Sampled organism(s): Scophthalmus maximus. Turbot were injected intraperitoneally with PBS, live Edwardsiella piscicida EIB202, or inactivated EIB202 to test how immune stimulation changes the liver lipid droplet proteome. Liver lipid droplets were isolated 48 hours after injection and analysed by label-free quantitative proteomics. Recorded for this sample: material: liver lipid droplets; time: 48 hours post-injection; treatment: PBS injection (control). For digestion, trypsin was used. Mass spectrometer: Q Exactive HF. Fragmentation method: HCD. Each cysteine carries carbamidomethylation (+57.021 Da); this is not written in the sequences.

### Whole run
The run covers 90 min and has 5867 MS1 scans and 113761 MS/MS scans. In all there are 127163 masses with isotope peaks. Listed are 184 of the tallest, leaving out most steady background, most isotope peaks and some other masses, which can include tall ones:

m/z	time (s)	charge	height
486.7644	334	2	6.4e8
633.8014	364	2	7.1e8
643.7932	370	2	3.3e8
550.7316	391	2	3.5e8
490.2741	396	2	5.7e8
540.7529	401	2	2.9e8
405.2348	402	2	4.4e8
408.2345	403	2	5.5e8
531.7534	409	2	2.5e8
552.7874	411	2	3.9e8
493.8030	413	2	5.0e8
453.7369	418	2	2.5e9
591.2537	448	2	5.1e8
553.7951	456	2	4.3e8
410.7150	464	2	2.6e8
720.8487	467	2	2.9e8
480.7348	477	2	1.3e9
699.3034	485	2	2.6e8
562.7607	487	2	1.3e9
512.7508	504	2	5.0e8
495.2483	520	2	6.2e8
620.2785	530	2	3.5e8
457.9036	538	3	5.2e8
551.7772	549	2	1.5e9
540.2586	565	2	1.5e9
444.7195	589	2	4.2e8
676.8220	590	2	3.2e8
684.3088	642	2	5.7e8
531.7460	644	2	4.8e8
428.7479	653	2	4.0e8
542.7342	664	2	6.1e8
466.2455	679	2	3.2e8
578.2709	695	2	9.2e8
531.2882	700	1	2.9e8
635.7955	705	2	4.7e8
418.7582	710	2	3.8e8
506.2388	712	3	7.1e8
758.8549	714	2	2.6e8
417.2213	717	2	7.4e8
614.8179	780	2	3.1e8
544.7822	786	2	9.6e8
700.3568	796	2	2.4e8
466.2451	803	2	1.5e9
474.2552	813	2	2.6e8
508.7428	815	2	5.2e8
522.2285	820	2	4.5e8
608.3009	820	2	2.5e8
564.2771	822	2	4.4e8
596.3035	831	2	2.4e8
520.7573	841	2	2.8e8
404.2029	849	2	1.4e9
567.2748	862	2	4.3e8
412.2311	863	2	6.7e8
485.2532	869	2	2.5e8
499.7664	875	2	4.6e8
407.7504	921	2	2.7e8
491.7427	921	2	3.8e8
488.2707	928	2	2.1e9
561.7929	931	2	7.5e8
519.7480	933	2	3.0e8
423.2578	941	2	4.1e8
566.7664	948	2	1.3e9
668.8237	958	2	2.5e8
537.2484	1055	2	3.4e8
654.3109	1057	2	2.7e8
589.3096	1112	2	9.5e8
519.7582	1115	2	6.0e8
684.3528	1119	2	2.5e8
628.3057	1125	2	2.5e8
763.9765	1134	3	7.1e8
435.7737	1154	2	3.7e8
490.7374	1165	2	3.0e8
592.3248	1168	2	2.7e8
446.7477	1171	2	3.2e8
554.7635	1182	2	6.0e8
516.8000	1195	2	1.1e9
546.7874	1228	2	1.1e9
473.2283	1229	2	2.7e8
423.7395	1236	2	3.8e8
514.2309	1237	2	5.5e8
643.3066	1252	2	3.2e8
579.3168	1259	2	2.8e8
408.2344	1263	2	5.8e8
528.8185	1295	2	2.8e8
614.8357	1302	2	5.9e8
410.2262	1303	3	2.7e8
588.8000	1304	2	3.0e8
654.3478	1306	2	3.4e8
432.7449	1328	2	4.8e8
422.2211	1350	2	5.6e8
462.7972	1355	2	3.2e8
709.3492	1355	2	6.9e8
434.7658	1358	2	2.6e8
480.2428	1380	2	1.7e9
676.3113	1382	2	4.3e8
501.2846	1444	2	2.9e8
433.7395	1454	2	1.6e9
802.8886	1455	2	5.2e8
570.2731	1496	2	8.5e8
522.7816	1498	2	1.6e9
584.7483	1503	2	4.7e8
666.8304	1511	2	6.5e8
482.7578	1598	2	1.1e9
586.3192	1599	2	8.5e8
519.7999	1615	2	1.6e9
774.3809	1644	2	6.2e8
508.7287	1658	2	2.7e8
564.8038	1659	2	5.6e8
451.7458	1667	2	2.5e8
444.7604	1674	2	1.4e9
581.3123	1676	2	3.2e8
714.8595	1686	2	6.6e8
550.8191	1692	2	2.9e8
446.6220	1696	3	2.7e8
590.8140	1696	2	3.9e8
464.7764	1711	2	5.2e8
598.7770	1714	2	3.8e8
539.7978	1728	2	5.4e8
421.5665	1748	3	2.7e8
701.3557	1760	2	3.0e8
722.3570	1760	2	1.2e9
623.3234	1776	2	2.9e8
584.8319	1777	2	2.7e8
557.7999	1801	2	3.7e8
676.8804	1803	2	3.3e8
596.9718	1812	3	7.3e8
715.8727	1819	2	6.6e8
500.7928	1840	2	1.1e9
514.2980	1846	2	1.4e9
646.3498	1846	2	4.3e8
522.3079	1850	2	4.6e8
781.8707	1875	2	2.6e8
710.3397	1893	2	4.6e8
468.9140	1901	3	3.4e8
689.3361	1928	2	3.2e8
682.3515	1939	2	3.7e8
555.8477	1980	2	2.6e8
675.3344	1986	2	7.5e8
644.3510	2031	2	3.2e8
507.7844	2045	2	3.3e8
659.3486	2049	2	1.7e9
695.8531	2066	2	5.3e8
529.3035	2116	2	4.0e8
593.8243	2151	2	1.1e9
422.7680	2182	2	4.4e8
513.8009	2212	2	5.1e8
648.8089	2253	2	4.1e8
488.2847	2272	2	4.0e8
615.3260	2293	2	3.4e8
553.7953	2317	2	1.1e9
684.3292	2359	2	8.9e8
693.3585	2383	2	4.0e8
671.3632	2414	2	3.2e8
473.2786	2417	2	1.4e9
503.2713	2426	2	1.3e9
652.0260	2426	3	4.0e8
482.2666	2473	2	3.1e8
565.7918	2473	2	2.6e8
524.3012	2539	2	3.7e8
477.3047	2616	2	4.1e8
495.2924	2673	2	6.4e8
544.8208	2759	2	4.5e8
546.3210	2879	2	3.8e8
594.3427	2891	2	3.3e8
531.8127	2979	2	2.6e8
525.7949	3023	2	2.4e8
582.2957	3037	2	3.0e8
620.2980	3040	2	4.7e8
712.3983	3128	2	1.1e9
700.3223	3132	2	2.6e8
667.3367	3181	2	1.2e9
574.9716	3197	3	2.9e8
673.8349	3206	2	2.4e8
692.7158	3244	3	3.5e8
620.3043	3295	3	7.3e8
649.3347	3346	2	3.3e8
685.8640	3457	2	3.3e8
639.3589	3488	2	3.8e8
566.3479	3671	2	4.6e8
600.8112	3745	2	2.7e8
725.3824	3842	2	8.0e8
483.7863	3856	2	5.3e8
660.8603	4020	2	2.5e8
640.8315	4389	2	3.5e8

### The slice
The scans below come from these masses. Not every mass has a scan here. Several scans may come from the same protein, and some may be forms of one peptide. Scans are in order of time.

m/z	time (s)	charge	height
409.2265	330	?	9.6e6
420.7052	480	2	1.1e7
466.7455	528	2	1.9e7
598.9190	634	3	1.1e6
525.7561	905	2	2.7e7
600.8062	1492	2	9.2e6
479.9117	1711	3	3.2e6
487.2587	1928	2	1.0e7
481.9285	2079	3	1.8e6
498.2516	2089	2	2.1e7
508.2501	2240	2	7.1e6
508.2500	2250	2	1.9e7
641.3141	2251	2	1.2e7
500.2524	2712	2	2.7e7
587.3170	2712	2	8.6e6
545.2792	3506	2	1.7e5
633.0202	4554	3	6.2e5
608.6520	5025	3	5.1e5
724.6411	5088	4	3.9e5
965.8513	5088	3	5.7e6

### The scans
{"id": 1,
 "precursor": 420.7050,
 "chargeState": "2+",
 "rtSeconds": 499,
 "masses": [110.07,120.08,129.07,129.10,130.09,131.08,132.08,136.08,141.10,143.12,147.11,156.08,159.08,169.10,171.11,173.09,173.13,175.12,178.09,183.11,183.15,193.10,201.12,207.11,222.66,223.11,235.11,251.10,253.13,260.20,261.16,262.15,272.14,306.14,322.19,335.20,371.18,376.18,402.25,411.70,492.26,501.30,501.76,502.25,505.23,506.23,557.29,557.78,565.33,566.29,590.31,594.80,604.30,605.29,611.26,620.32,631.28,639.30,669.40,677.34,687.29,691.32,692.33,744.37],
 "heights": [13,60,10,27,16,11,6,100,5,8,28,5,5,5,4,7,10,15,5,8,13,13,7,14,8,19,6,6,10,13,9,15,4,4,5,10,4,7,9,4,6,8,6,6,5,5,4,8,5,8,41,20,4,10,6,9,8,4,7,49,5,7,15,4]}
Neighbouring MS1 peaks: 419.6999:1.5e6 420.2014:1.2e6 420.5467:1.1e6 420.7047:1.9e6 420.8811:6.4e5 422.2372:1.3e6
Putative IDs:
  YSGMINR (prob. 40%)
Source protein: NADH dehydrogenase [ubiquinone] 1 alpha subcomplex subunit 3 (ndufa3, A0A8D3AQ79), if the peptide is right
Explained peaks: imm Y (136.08), y1 (175.12), a2 (223.11), b2 (251.10), y2-NH3 (272.14), y3 (402.25), parent-H2O++ (411.70), y5 (590.31), y6 (677.34)

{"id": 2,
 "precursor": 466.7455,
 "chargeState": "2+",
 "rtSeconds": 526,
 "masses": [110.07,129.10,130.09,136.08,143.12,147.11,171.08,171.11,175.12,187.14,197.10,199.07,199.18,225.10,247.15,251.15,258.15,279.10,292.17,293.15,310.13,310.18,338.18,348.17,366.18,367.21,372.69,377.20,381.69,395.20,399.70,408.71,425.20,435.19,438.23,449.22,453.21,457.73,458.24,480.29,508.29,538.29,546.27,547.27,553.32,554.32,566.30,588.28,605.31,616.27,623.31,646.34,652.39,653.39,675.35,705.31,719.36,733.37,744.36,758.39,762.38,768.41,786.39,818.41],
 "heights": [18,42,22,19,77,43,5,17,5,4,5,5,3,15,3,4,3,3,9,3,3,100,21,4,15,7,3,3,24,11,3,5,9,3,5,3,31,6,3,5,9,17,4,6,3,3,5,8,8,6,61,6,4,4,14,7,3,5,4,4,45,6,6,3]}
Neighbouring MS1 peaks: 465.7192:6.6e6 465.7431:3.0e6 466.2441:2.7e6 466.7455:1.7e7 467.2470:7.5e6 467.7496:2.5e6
Putative IDs:
  GLSHLDYK (prob. 99%)
Source protein: Gamma-glutamyl carboxylase (ggcx, A0A8D3D455)
Explained peaks: imm H (110.07), y1-H2O (129.10), y1-NH3 (130.09), imm Y (136.08), a2 (143.12), y1 (147.11), b2 (171.11), int(SH-CO) (197.10), int(SH) (225.10), int(HL) (251.15), b3 (258.15), int(DY) (279.10), y2-H2O (292.17), y2-NH3 (293.15), y2 (310.18), y5++ (338.18), int(HLD) (366.18), a4 (367.21), y6-H2O++ (372.69), b4-H2O (377.20), y6++ (381.69), b4 (395.20), y3 (425.20), y7++ (438.23), int(SHLD) (453.21), a5 (480.29), b5 (508.29), y4 (538.29), b6-H2O (605.31), b6 (623.31), y5 (675.35), y6-H2O (744.36), y6 (762.38)

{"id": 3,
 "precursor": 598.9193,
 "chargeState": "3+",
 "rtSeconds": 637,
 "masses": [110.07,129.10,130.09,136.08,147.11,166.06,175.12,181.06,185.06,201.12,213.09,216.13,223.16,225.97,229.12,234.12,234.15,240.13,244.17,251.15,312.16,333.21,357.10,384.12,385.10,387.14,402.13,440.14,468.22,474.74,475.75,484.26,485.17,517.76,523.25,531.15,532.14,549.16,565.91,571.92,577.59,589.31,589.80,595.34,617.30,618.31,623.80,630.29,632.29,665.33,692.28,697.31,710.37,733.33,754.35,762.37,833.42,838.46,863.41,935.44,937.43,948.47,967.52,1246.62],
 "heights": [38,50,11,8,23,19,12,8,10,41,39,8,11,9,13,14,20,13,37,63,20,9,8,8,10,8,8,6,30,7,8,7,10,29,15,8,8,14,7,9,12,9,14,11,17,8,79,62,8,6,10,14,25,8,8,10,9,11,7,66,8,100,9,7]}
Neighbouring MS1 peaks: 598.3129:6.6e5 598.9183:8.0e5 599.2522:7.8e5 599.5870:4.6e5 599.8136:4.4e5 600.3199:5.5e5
Putative IDs:
  DN[Deamidated]GNM[Oxidation]PDVPAHPCEPK (prob. 95%)
Source protein: NADH dehydrogenase [ubiquinone] 1 alpha subcomplex subunit 3 (ndufa3, A0A8D3AQ79)
Explained peaks: imm H (110.07), y1-H2O (129.10), y1-NH3 (130.09), y1 (147.11), y2 (244.17), int(PDV) (312.16), b4-H2O (384.12), b4-NH3 (385.10), int(PCE) (387.14), b4 (402.13), y8++ (468.22), y9++ (517.76), b5-H2O (531.15), b5-NH3 (532.14), b5 (549.16), parent-CH4SO+++ (577.59), int(PDVPAH) (617.30), y11++ (623.80), y5 (630.29), int(PAHPCE) (692.28), y12++ (697.31), y13++ (754.35), y8 (935.44)

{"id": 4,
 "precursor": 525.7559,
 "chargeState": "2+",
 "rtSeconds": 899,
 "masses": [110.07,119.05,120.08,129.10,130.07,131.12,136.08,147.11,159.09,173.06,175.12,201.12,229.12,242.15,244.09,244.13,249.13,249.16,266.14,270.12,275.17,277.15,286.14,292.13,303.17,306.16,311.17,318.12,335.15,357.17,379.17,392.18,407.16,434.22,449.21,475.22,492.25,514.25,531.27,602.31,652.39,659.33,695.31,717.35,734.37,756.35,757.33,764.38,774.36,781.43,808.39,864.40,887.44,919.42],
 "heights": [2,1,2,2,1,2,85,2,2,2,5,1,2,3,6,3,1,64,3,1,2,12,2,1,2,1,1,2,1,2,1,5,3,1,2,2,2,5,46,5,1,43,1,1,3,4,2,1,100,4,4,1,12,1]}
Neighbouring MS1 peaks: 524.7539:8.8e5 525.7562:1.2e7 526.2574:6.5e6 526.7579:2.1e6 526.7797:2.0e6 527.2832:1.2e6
Putative IDs:
  YLDGAPVCR (prob. 99%)
Source protein: Gamma-glutamyl carboxylase (ggcx, A0A8D3D455)
Explained peaks: imm Y (136.08), int(DG) (173.06), y1 (175.12), int(LD-CO) (201.12), int(LD) (229.12), int(DGA) (244.09), a2 (249.16), y4++ (266.14), b2 (277.15), int(LDG) (286.14), y2-NH3 (318.12), y2 (335.15), int(LDGA) (357.17), y7-NH3++ (379.17), b3 (392.18), y3 (434.22), b4 (449.21), y4-NH3 (514.25), y4 (531.27), y5 (602.31), y6 (659.33), y7-H2O (756.35), y7-NH3 (757.33), y7 (774.36), y8 (887.44)

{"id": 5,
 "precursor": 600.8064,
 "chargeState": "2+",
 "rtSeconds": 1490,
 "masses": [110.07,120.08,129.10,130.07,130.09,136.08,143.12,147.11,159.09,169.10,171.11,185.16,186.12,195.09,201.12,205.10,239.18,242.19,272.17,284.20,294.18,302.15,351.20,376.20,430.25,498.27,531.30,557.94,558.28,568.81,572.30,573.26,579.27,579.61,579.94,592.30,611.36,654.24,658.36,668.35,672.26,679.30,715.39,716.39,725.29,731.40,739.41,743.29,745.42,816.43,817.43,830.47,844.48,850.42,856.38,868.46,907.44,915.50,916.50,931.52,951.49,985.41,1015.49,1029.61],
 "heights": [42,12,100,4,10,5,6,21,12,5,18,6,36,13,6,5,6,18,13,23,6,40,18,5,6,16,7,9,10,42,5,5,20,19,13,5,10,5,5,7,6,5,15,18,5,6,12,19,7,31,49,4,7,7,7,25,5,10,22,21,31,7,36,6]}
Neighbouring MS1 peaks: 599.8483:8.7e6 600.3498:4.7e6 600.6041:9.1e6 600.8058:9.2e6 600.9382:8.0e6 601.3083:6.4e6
Putative IDs:
  GKM[Oxidation]EQLFGFK (prob. 99%)
Source protein: Gamma-glutamyl carboxylase (ggcx, A0A8D3D455)
Explained peaks: imm F (120.08), y1-H2O (129.10), y1-NH3 (130.09), y1 (147.11), b2-NH3 (169.10), b2 (186.12), y2 (294.18), y3 (351.20), y4 (498.27), parent-CH4SO++ (568.81), y9++ (572.30), parent-NH3++ (592.30), y5 (611.36), y6 (739.41), b7 (850.42), y7 (868.46), b8 (907.44), y8-CH4SO (951.49), y8 (1015.49)
Probably mixed in: VALVTGGAQGIGR (2+, m/z 599.85): b2 (171.11), b3 (284.20), y7 (658.36), y9 (816.43), y10 (915.50)

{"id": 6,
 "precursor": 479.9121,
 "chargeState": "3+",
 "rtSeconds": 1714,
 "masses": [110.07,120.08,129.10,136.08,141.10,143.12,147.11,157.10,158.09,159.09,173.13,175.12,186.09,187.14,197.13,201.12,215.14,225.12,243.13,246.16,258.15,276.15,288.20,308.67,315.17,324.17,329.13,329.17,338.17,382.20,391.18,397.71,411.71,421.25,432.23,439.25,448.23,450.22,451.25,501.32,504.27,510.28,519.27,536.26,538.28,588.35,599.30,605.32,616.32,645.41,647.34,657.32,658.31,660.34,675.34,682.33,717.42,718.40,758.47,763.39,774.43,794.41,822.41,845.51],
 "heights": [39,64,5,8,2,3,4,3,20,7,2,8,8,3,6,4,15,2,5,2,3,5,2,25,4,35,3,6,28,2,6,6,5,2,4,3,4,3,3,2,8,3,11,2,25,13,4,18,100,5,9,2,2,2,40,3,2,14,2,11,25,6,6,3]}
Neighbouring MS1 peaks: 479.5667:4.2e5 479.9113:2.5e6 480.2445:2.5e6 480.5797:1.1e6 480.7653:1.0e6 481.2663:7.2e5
Putative IDs:
  RFFSHFPACLR (prob. 99%)
Source protein: Gamma-glutamyl carboxylase (ggcx, A0A8D3D455)
Explained peaks: imm H (110.07), imm F (120.08), y1-NH3 (158.09), y1 (175.12), y2 (288.20), y5++ (308.67), int(PAC) (329.13), b5-H2O++ (329.17), b5++ (338.17), y6++ (382.20), b6++ (411.71), y3 (448.23), b3 (451.25), a4 (510.28), y4 (519.27), b4 (538.28), y5-NH3 (599.30), y5 (616.32), a5 (647.34), b5-H2O (657.32), b5-NH3 (658.31), b5 (675.34), y6 (763.39), a6 (794.41), b6 (822.41)

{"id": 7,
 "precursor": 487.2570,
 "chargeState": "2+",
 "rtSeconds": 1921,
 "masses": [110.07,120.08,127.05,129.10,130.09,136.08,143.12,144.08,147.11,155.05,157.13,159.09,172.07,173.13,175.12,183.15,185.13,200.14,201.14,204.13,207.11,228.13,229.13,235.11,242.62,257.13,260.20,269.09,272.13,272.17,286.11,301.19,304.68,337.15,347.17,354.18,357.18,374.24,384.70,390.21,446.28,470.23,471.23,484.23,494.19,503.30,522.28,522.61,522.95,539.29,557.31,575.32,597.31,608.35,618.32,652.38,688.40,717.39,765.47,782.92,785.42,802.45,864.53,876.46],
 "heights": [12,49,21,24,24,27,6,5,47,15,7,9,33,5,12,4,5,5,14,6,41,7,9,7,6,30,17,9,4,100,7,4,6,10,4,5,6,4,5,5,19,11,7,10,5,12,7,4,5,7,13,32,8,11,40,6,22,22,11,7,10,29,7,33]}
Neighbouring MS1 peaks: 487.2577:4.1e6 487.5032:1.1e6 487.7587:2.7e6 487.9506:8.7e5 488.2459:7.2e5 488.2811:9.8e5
Putative IDs:
  GNNLEWLK (prob. 98%)
Source protein: NADH dehydrogenase [ubiquinone] 1 alpha subcomplex subunit 3 (ndufa3, A0A8D3AQ79)
Explained peaks: y1-H2O (129.10), y1-NH3 (130.09), a2 (144.08), y1 (147.11), b2-NH3 (155.05), imm W (159.09), b2 (172.07), y2 (260.20), b3-NH3 (269.09), b3 (286.11), int(NLE) (357.18), y3 (446.28), y4-H2O (557.31), y4 (575.32), y5 (688.40), y6-NH3 (785.42), y6 (802.45)

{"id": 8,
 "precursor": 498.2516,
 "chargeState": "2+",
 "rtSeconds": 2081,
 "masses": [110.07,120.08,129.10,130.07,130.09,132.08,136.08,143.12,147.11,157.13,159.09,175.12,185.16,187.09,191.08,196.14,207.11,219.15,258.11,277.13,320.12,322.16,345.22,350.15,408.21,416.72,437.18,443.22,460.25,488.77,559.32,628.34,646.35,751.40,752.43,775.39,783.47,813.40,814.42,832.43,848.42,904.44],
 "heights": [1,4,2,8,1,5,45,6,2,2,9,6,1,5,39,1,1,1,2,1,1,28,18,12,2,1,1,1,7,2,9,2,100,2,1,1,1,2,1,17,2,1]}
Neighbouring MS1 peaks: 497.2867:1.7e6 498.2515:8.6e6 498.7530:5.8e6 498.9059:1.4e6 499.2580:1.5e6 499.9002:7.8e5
Putative IDs:
  YWSVDGLR (prob. 99%)
Source protein: Gamma-glutamyl carboxylase (ggcx, A0A8D3D455)
Explained peaks: imm Y (136.08), imm W (159.09), y1 (175.12), a2 (322.16), y3 (345.22), b2 (350.15), y7-NH3++ (408.21), y7++ (416.72), b3 (437.18), y4-NH3 (443.22), y4 (460.25), y5 (559.32), y6-H2O (628.34), y6 (646.35), y7-H2O (814.42), y7 (832.43)

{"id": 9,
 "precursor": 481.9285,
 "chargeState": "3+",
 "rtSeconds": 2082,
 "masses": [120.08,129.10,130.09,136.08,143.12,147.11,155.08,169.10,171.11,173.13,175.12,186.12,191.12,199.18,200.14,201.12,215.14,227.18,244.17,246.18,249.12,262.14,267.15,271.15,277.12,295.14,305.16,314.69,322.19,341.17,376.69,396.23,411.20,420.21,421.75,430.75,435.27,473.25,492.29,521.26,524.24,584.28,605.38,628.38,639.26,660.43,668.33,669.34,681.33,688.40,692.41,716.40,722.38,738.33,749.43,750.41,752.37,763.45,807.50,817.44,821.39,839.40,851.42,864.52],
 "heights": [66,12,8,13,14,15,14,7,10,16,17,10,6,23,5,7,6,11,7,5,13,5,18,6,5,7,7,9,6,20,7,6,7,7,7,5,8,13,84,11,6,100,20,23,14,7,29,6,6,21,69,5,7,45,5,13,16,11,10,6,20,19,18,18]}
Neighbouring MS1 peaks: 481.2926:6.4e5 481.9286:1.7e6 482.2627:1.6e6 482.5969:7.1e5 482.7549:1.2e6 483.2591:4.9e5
Putative IDs:
  NRPTDPASLGIFR (prob. 99%)
Source protein: Gamma-glutamyl carboxylase (ggcx, A0A8D3D455)
Explained peaks: imm F (120.08), int(LG-CO) (143.12), int(PA) (169.10), int(LG) (171.11), int(SL-CO) (173.13), y1 (175.12), int(SL) (201.12), b2 (271.15), y2-NH3 (305.16), y2 (322.19), b6++ (341.17), b7++ (376.69), b8-H2O++ (411.20), b8++ (420.21), y8-H2O++ (421.75), y8++ (430.75), y3 (435.27), y4 (492.29), b5 (584.28), y5 (605.38), b6 (681.33), y6 (692.41), b7 (752.37), y7 (763.45), b8-H2O (821.39), b8 (839.40)

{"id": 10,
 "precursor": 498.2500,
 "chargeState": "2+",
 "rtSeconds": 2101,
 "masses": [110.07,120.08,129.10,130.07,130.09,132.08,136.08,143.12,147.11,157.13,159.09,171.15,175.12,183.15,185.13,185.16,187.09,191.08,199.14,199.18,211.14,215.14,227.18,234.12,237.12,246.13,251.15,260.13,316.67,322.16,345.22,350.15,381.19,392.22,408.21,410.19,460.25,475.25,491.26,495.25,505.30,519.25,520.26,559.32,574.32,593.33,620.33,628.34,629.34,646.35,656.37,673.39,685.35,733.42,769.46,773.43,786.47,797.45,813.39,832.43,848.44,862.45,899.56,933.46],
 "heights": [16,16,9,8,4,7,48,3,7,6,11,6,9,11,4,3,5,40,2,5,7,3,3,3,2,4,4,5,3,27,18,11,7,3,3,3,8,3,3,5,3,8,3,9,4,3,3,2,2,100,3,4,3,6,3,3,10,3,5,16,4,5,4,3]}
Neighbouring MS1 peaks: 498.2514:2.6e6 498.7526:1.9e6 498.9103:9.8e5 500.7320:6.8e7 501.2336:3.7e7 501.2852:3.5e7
Same precursor as scan 8 and at about the same time. Shared peaks include that scan's b2, y1, y3, y4, y5, y6 and y7.
Putative IDs:
  YWSVDGLR (prob. 99%)
Source protein: Gamma-glutamyl carboxylase (ggcx, A0A8D3D455)
Explained peaks: imm Y (136.08), imm W (159.09), y1 (175.12), a2 (322.16), y3 (345.22), b2 (350.15), y7-NH3++ (408.21), y4 (460.25), y5 (559.32), y6-H2O (628.34), y6 (646.35), y7 (832.43)

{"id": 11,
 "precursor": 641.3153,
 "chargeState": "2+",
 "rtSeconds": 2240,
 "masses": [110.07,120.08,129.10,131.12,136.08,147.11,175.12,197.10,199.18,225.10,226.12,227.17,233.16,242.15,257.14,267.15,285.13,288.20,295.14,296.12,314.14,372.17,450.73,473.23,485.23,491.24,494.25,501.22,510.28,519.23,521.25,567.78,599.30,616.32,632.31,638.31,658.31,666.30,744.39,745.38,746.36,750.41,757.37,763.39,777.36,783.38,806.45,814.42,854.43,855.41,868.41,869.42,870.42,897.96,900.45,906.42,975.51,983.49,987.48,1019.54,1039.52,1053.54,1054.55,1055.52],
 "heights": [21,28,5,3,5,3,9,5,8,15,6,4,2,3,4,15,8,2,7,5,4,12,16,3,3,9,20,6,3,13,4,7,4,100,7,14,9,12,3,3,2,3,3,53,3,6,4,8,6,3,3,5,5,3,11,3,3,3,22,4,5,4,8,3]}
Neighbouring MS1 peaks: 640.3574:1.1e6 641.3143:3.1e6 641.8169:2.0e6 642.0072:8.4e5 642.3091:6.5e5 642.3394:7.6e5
Relative to scan 6, this peptide measures about 156.10 Da lighter. The peaks in common include that scan's y1, y2, y5 and y6. Moved by the same mass: scan 6's b3 to 295.14 (b2 here), b5 to 519.23 (b4 here), b6 to 666.30 (b5 here).
Putative IDs:
  FFSHFPACLR (prob. 99%)
Source protein: Gamma-glutamyl carboxylase (ggcx, A0A8D3D455)
Explained peaks: imm H (110.07), imm F (120.08), y1 (175.12), int(SH-CO) (197.10), int(SH) (225.10), int(HF-CO) (257.14), a2 (267.15), int(HF) (285.13), y2 (288.20), b2 (295.14), int(FSH) (372.17), y7++ (450.73), y8-H2O++ (485.23), a4 (491.24), y8++ (494.25), b4-H2O (501.22), b4 (519.23), y9++ (567.78), y5-NH3 (599.30), y5 (616.32), parent-H2O++ (632.31), a5 (638.31), b5 (666.30), y6 (763.39), y7 (900.45), y8 (987.48)

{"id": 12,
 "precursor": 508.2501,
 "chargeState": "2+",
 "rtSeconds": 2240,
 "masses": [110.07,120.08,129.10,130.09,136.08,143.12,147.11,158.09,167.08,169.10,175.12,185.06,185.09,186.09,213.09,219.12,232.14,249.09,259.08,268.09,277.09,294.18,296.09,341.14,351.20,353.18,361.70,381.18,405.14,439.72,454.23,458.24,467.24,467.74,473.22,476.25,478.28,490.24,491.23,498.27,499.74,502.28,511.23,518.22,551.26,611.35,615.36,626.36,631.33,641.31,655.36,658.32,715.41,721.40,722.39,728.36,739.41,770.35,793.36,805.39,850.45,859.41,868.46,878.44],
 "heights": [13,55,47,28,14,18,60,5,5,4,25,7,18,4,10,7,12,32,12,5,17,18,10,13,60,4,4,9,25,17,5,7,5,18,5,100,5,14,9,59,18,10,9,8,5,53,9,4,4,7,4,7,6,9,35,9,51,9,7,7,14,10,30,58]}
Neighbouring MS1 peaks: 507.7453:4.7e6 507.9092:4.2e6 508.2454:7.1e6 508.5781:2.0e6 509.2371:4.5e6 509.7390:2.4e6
Against scan 5, this peptide measures about 185.11 Da lighter. Shared peaks include scan 5's y1, y2, y3, y4, y5, y6 and y7.
Putative IDs:
  M[Oxidation]EQLFGFK (prob. 99%)
Source protein: Gamma-glutamyl carboxylase (ggcx, A0A8D3D455)
Explained peaks: imm F (120.08), y1-H2O (129.10), y1-NH3 (130.09), y1 (147.11), b2-CH4SO (213.09), a2 (249.09), b2-H2O (259.08), b2 (277.09), y2 (294.18), b3-CH4SO (341.14), y3 (351.20), y6-NH3++ (361.70), b3 (405.14), b4-CH4SO (454.23), parent-CH4SO++ (476.25), y4 (498.27), parent-NH3++ (499.74), b4 (518.22), y5 (611.35), b6-CH4SO (658.32), y6-NH3 (722.39), y6 (739.41), b7-CH4SO (805.39), y7-H2O (850.45), y7 (868.46)
Probably mixed in: HEMLPANLLQAQR (3+, m/z 507.61): y1 (175.12), y4 (502.28), b4 (511.23), y5 (615.36), b7 (793.36)

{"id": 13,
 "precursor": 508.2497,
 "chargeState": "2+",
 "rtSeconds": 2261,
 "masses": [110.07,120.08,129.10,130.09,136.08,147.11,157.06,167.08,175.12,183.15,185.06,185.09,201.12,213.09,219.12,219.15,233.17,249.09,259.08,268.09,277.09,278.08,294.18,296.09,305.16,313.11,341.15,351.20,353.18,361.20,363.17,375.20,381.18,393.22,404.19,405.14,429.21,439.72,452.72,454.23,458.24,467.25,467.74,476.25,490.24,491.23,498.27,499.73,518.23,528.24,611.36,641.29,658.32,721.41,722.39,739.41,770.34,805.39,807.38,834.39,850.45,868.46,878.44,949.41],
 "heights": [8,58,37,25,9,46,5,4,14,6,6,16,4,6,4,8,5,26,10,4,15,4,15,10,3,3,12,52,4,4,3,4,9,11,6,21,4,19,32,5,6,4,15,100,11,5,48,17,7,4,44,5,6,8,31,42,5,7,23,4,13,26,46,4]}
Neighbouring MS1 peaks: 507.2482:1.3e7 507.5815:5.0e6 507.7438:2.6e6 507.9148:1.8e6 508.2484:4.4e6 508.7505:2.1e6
The same precursor as scan 12 and at about the same time. Recurring here: scan 12's b4, y1, y2, y3, y4, y5, y6 and y7.
Putative IDs:
  M[Oxidation]EQLFGFK (prob. 99%)
Source protein: Gamma-glutamyl carboxylase (ggcx, A0A8D3D455)
Explained peaks: imm F (120.08), y1-H2O (129.10), y1-NH3 (130.09), y1 (147.11), b2-CH4SO (213.09), a2 (249.09), b2-H2O (259.08), b2 (277.09), y2 (294.18), b3-CH4SO (341.15), y3 (351.20), b3 (405.14), b4-CH4SO (454.23), parent-CH4SO++ (476.25), a4 (490.24), y4 (498.27), parent-NH3++ (499.73), b4 (518.23), y5 (611.36), b6-CH4SO (658.32), y6-NH3 (722.39), y6 (739.41), b7-CH4SO (805.39), y7-H2O (850.45), y7 (868.46)

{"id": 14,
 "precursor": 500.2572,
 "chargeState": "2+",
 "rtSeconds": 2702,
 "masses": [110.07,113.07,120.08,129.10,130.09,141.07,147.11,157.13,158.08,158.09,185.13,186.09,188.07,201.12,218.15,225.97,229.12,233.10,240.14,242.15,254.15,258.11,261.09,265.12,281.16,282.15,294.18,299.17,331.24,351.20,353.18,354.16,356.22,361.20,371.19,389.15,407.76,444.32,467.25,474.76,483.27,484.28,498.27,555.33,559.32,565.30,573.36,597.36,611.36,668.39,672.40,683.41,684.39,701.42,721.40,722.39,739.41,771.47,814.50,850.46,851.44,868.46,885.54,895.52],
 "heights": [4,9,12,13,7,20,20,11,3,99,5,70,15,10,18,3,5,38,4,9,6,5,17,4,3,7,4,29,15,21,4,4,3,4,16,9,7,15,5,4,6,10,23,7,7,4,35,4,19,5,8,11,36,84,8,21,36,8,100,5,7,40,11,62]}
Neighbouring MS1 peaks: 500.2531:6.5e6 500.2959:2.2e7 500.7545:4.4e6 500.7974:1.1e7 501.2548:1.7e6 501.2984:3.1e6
Compared with scan 13, the neutral mass is about 15.99 Da lighter. Shared peaks include scan 13's y1, y2, y3, y4, y5, y6 and y7. Moved by the same mass: scan 13's b3 to 389.15.
Putative IDs:
  MEQLFGFK (prob. 90%)
Source protein: Gamma-glutamyl carboxylase (ggcx, A0A8D3D455)
Explained peaks: imm F (120.08), y1-H2O (129.10), y1-NH3 (130.09), y1 (147.11), a2 (233.10), b2 (261.09), y2 (294.18), y3 (351.20), int(EQL-H2O) (353.18), int(EQL) (371.19), b3 (389.15), y4 (498.27), y5 (611.36), y6-NH3 (722.39), y6 (739.41), y7 (868.46)
Probably mixed in: NALQELLAK (2+, m/z 500.29): b2 (186.09), y2 (218.15), b3 (299.17), y3 (331.24), y4 (444.32), y5 (573.36), y6 (701.42), y7 (814.50), y8 (885.54)

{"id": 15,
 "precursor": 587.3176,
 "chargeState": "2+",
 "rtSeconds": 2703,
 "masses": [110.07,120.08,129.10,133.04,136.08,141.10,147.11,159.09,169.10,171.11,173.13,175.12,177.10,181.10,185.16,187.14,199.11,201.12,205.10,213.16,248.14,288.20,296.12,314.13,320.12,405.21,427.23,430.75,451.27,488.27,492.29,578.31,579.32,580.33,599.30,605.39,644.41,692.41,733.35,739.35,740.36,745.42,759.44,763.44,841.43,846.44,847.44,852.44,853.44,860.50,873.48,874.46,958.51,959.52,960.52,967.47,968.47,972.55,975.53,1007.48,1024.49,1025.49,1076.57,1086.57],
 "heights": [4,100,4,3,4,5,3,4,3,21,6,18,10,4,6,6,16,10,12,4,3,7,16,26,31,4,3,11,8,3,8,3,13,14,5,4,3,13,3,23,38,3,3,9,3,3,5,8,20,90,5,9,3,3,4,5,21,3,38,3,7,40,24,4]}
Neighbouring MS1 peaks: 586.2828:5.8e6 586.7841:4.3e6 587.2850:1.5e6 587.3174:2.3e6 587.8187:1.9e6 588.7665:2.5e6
Against scan 9, the neutral mass is about 270.14 Da lighter. Shared peaks include scan 9's y1, y4, y6, y7 and y8++. Moved by the same mass: that scan's b5 to 314.13 (b3 here).
Putative IDs:
  PTDPASLGIFR (prob. 99%)
Source protein: Gamma-glutamyl carboxylase (ggcx, A0A8D3D455)
Explained peaks: imm F (120.08), int(PA-CO) (141.10), int(PA) (169.10), a2 (171.11), int(SL-CO) (173.13), y1 (175.12), b2-H2O (181.10), b2 (199.11), int(SL) (201.12), b3-H2O (296.12), b3 (314.13), y8++ (430.75), y9++ (488.27), y4 (492.29), parent-H2O++ (578.31), y6 (692.41), b8 (739.35), y7 (763.44), b9 (852.44), y8 (860.50), y9-NH3 (958.51), y9 (975.53), y10 (1076.57)

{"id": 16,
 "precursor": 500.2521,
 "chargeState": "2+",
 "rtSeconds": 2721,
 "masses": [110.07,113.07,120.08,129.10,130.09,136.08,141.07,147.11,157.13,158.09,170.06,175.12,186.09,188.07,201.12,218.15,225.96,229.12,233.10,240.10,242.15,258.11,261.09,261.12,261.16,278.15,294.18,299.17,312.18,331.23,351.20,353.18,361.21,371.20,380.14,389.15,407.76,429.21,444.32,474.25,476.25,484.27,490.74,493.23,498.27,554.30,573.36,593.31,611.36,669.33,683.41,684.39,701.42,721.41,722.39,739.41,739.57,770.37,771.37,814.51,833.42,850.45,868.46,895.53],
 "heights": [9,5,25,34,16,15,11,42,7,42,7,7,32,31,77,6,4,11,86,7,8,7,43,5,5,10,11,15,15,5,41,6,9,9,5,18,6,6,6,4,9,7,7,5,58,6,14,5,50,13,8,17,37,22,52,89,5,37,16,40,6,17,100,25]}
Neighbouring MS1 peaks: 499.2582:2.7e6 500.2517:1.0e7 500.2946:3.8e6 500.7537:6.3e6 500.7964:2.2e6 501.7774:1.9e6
The same precursor as scan 14 and at about the same time. The peaks in common include that scan's b3, y1, y2, y3, y4, y5, y6 and y7.
Putative IDs:
  MEQLFGFK (prob. 99%)
Source protein: Gamma-glutamyl carboxylase (ggcx, A0A8D3D455)
Explained peaks: imm F (120.08), y1-H2O (129.10), y1-NH3 (130.09), y1 (147.11), a2 (233.10), int(EQ-H2O) (240.10), int(QL) (242.15), int(EQ) (258.11), b2 (261.09), int(LF) (261.16), y2 (294.18), y3 (351.20), int(EQL-H2O) (353.18), int(EQL) (371.20), b3 (389.15), y4 (498.27), y5 (611.36), y6-NH3 (722.39), y6 (739.41), y7-H2O (850.45), y7 (868.46)
Probably mixed in: NALQELLAK (2+, m/z 500.29): b2 (186.09), y2 (218.15), b3 (299.17), y3 (331.23), y4 (444.32), y5 (573.36), y6 (701.42), y7 (814.51)

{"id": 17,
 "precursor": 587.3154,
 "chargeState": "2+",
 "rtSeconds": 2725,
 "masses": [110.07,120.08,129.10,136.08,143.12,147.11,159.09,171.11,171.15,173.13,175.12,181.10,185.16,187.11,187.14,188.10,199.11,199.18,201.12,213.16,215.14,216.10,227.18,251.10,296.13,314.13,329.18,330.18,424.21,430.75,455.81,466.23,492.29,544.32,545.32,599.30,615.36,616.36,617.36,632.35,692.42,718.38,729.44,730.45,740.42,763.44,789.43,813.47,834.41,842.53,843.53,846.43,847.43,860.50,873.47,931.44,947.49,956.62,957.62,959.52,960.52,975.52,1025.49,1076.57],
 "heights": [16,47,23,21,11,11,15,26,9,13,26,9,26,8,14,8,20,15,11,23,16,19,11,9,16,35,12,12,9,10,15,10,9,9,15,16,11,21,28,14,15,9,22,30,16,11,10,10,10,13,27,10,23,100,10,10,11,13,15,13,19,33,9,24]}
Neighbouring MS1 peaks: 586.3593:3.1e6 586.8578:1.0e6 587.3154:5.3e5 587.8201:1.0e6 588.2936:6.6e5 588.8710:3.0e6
Same precursor as scan 15 and at about the same time. Shared peaks include that scan's y1, y4, y6, y7, y8, y8++, y9 and y10.
Putative IDs:
  PTDPASLGIFR (prob. 99%)
Source protein: Gamma-glutamyl carboxylase (ggcx, A0A8D3D455)
Explained peaks: imm F (120.08), a2 (171.11), y1 (175.12), b2-H2O (181.10), b2 (199.11), b3-H2O (296.13), b3 (314.13), int(ASLG) (329.18), y8++ (430.75), y4 (492.29), y6 (692.42), y7 (763.44), y8 (860.50), y9 (975.52), y10 (1076.57)

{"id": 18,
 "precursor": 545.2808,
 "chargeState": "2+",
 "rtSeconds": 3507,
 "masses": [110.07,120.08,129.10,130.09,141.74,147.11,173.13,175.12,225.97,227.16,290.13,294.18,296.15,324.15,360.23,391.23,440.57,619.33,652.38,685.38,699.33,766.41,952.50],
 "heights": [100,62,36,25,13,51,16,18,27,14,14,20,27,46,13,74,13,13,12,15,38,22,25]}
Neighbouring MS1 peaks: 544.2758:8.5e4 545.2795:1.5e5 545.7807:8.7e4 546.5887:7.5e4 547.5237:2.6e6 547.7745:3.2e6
Putative IDs:
  HWLFDPFK (prob. 99%)
Source protein: Gamma-glutamyl carboxylase (ggcx, A0A8D3D455)
Explained peaks: imm H (110.07), imm F (120.08), y1-H2O (129.10), y1-NH3 (130.09), y1 (147.11), y2 (294.18), a2 (296.15), b2 (324.15), y3 (391.23), b5 (699.33), y7 (952.50)

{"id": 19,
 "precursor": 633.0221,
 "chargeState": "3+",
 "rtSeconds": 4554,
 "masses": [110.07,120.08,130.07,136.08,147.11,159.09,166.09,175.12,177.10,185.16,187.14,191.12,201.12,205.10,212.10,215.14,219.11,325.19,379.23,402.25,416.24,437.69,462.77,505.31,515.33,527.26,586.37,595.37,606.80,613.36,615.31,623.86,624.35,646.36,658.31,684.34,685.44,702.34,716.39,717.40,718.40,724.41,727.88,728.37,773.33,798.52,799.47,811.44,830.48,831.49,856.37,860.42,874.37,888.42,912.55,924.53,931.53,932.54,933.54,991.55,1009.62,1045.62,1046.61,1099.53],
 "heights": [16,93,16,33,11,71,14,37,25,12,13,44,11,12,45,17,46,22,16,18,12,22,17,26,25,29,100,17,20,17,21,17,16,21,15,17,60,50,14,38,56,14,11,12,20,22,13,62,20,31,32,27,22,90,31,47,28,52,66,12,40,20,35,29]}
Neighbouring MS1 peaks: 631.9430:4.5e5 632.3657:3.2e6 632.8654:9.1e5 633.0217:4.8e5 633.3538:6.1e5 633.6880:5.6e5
Putative IDs:
  REDLTSWPNLVALLNR (prob. 90%)
Source protein: Gamma-glutamyl carboxylase (ggcx, A0A8D3D455)
Explained peaks: imm W (159.09), y1 (175.12), int(PNL) (325.19), y3 (402.25), y9++ (505.31), y4 (515.33), y5 (586.37), b10++ (606.80), b5 (615.31), b6-H2O (684.34), y6 (685.44), b6 (702.34), y7 (798.52), b7 (888.42), y8 (912.55), y9 (1009.62), b9 (1099.53)

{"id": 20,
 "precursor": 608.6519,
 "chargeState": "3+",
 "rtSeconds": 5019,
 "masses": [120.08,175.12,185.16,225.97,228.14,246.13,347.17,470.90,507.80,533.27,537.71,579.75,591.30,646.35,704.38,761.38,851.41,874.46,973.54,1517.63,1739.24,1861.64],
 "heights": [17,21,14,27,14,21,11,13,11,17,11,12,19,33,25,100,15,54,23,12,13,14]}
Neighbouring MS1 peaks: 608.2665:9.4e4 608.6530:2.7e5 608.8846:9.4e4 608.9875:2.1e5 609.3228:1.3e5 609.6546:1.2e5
Putative IDs:
  CLFGLLM[Oxidation]VIDITQER (prob. 99%)
Source protein: Gamma-glutamyl carboxylase (ggcx, A0A8D3D455)
Explained peaks: imm F (120.08), y1 (175.12), a2 (246.13), y4 (533.27), b5 (591.30), y5 (646.35), b6 (704.38), y6 (761.38), b7 (851.41), y7 (874.46), y8 (973.54)

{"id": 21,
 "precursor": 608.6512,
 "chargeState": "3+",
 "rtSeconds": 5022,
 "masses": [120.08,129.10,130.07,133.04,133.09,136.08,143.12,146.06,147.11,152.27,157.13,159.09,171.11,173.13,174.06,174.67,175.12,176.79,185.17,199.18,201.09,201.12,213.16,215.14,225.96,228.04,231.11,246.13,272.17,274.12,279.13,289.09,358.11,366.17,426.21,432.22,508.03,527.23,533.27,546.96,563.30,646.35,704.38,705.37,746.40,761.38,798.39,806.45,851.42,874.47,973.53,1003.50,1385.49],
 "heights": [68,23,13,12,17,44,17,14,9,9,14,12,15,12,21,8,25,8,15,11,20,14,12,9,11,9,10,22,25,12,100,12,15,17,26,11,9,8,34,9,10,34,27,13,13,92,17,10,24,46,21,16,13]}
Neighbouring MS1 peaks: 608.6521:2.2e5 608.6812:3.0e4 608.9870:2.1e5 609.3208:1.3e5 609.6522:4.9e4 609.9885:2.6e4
Same precursor as scan 20 and at about the same time. The peaks in common include scan 20's b6, b7, y1, y4, y5, y6, y7 and y8.
Putative IDs:
  CLFGLLM[Oxidation]VIDITQER (prob. 99%)
Source protein: Gamma-glutamyl carboxylase (ggcx, A0A8D3D455)
Explained peaks: imm F (120.08), a1 (133.04), y1 (175.12), a2 (246.13), b2 (274.12), y3 (432.22), y4 (533.27), y5 (646.35), b6 (704.38), y6 (761.38), b7 (851.42), y7 (874.47), y8 (973.53)

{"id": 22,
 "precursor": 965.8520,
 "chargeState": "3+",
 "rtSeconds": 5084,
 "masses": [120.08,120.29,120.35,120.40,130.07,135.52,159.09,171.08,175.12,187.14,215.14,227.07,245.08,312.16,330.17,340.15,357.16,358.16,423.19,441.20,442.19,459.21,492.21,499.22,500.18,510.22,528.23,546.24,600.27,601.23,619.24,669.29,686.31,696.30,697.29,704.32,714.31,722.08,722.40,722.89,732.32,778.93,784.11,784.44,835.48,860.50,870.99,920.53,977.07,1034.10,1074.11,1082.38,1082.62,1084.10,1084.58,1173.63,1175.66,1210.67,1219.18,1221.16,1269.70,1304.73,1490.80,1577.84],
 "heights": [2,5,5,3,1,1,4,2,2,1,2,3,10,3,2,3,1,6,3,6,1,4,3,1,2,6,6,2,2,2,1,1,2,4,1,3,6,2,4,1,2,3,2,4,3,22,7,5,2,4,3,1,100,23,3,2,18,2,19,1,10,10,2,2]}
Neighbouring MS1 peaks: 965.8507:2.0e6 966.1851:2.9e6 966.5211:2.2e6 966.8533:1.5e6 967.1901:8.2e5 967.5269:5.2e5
Putative IDs:
  EDLTSWPNLVALLNRPTDPASLGIFR (prob. 99%)
Source protein: Gamma-glutamyl carboxylase (ggcx, A0A8D3D455)
Explained peaks: imm F (120.08), imm W (159.09), y1 (175.12), int(LT-CO) (187.14), int(LT) (215.14), b2-H2O (227.07), b2 (245.08), a3 (330.17), b3-H2O (340.15), b3 (358.16), b4-H2O (441.20), b4 (459.21), b5-H2O (528.23), b5 (546.24), a6 (704.32), b6-H2O (714.31), b6 (732.32), y14++ (778.93), y15++ (835.48), y8 (860.50), y16++ (870.99), y17++ (920.53), y18++ (977.07), y19++ (1034.10), y20-NH3++ (1074.11), y20++ (1082.62), y11 (1173.63), y21++ (1175.66), y22-NH3++ (1210.67), y22++ (1219.18), y23++ (1269.70)

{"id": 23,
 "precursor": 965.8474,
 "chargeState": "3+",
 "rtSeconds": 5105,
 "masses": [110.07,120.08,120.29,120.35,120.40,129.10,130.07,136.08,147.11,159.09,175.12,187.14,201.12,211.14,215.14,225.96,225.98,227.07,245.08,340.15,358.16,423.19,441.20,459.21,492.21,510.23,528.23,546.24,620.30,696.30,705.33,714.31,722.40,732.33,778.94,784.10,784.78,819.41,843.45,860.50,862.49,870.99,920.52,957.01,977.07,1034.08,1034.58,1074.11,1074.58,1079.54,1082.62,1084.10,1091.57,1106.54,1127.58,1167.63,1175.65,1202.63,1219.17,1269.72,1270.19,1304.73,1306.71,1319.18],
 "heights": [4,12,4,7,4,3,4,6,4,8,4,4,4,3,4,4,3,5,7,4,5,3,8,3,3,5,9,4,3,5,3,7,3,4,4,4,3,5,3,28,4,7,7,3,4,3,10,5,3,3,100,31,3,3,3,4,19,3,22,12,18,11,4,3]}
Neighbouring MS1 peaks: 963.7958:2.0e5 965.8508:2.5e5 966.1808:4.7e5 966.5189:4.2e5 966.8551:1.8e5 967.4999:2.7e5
The same precursor as scan 22 and at about the same time. The peaks in common include that scan's y16++, y17++, y18++, y19++, y20++, y21++, y22++ and y23++.
Putative IDs:
  EDLTSWPNLVALLNRPTDPASLGIFR (prob. 99%)
Source protein: Gamma-glutamyl carboxylase (ggcx, A0A8D3D455)
Explained peaks: imm F (120.08), imm W (159.09), y1 (175.12), int(LT-CO) (187.14), int(SL) (201.12), int(LT) (215.14), b2-H2O (227.07), b2 (245.08), b3-H2O (340.15), b3 (358.16), b4-H2O (441.20), b4 (459.21), b5-H2O (528.23), b5 (546.24), b6-H2O (714.31), y13++ (722.40), b6 (732.33), y14++ (778.94), y8 (860.50), y16-NH3++ (862.49), y16++ (870.99), y17++ (920.52), y18++ (977.07), y19++ (1034.08), y20-NH3++ (1074.11), y20++ (1082.62), y21++ (1175.65), b22++ (1202.63), y22++ (1219.17), y23++ (1269.72)

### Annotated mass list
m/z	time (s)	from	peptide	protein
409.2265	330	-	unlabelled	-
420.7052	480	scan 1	YSGMINR (only a guess)	ndufa3, if the peptide is right
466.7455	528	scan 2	GLSHLDYK	ggcx
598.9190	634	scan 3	DN[Deamidated]GNM[Oxidation]PDVPAHPCEPK	ndufa3
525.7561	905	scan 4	YLDGAPVCR	ggcx
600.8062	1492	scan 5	GKM[Oxidation]EQLFGFK	ggcx
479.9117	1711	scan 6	RFFSHFPACLR	ggcx
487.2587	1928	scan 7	GNNLEWLK	ndufa3
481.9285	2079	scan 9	NRPTDPASLGIFR	ggcx
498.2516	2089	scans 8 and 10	YWSVDGLR	ggcx
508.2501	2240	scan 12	M[Oxidation]EQLFGFK	ggcx
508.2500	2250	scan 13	M[Oxidation]EQLFGFK	ggcx
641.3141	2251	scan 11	FFSHFPACLR	ggcx
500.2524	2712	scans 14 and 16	MEQLFGFK	ggcx
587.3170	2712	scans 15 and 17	PTDPASLGIFR	ggcx
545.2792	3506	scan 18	HWLFDPFK	ggcx
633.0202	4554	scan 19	REDLTSWPNLVALLNR	ggcx
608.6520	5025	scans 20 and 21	CLFGLLM[Oxidation]VIDITQER	ggcx
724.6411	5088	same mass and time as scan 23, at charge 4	EDLTSWPNLVALLNRPTDPASLGIFR	ggcx
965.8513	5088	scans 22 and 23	EDLTSWPNLVALLNRPTDPASLGIFR	ggcx

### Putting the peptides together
- Scans 2, 4, 5, 6, 8, 9, 10, 11, 12, 13, 14, 15, 16, 17, 18, 19, 20, 21, 22 and 23: 13 peptides of Gamma-glutamyl carboxylase (ggcx, A0A8D3D455). These scans cover residues 36-104, 183-190, 239-246 and 322-332 of its 770 residues.
- Scans 3 and 7: 2 peptides of NADH dehydrogenase [ubiquinone] 1 alpha subcomplex subunit 3 (ndufa3, A0A8D3AQ79). These scans cover residues 59-82 of its 84 residues. Scan 1 may belong here too.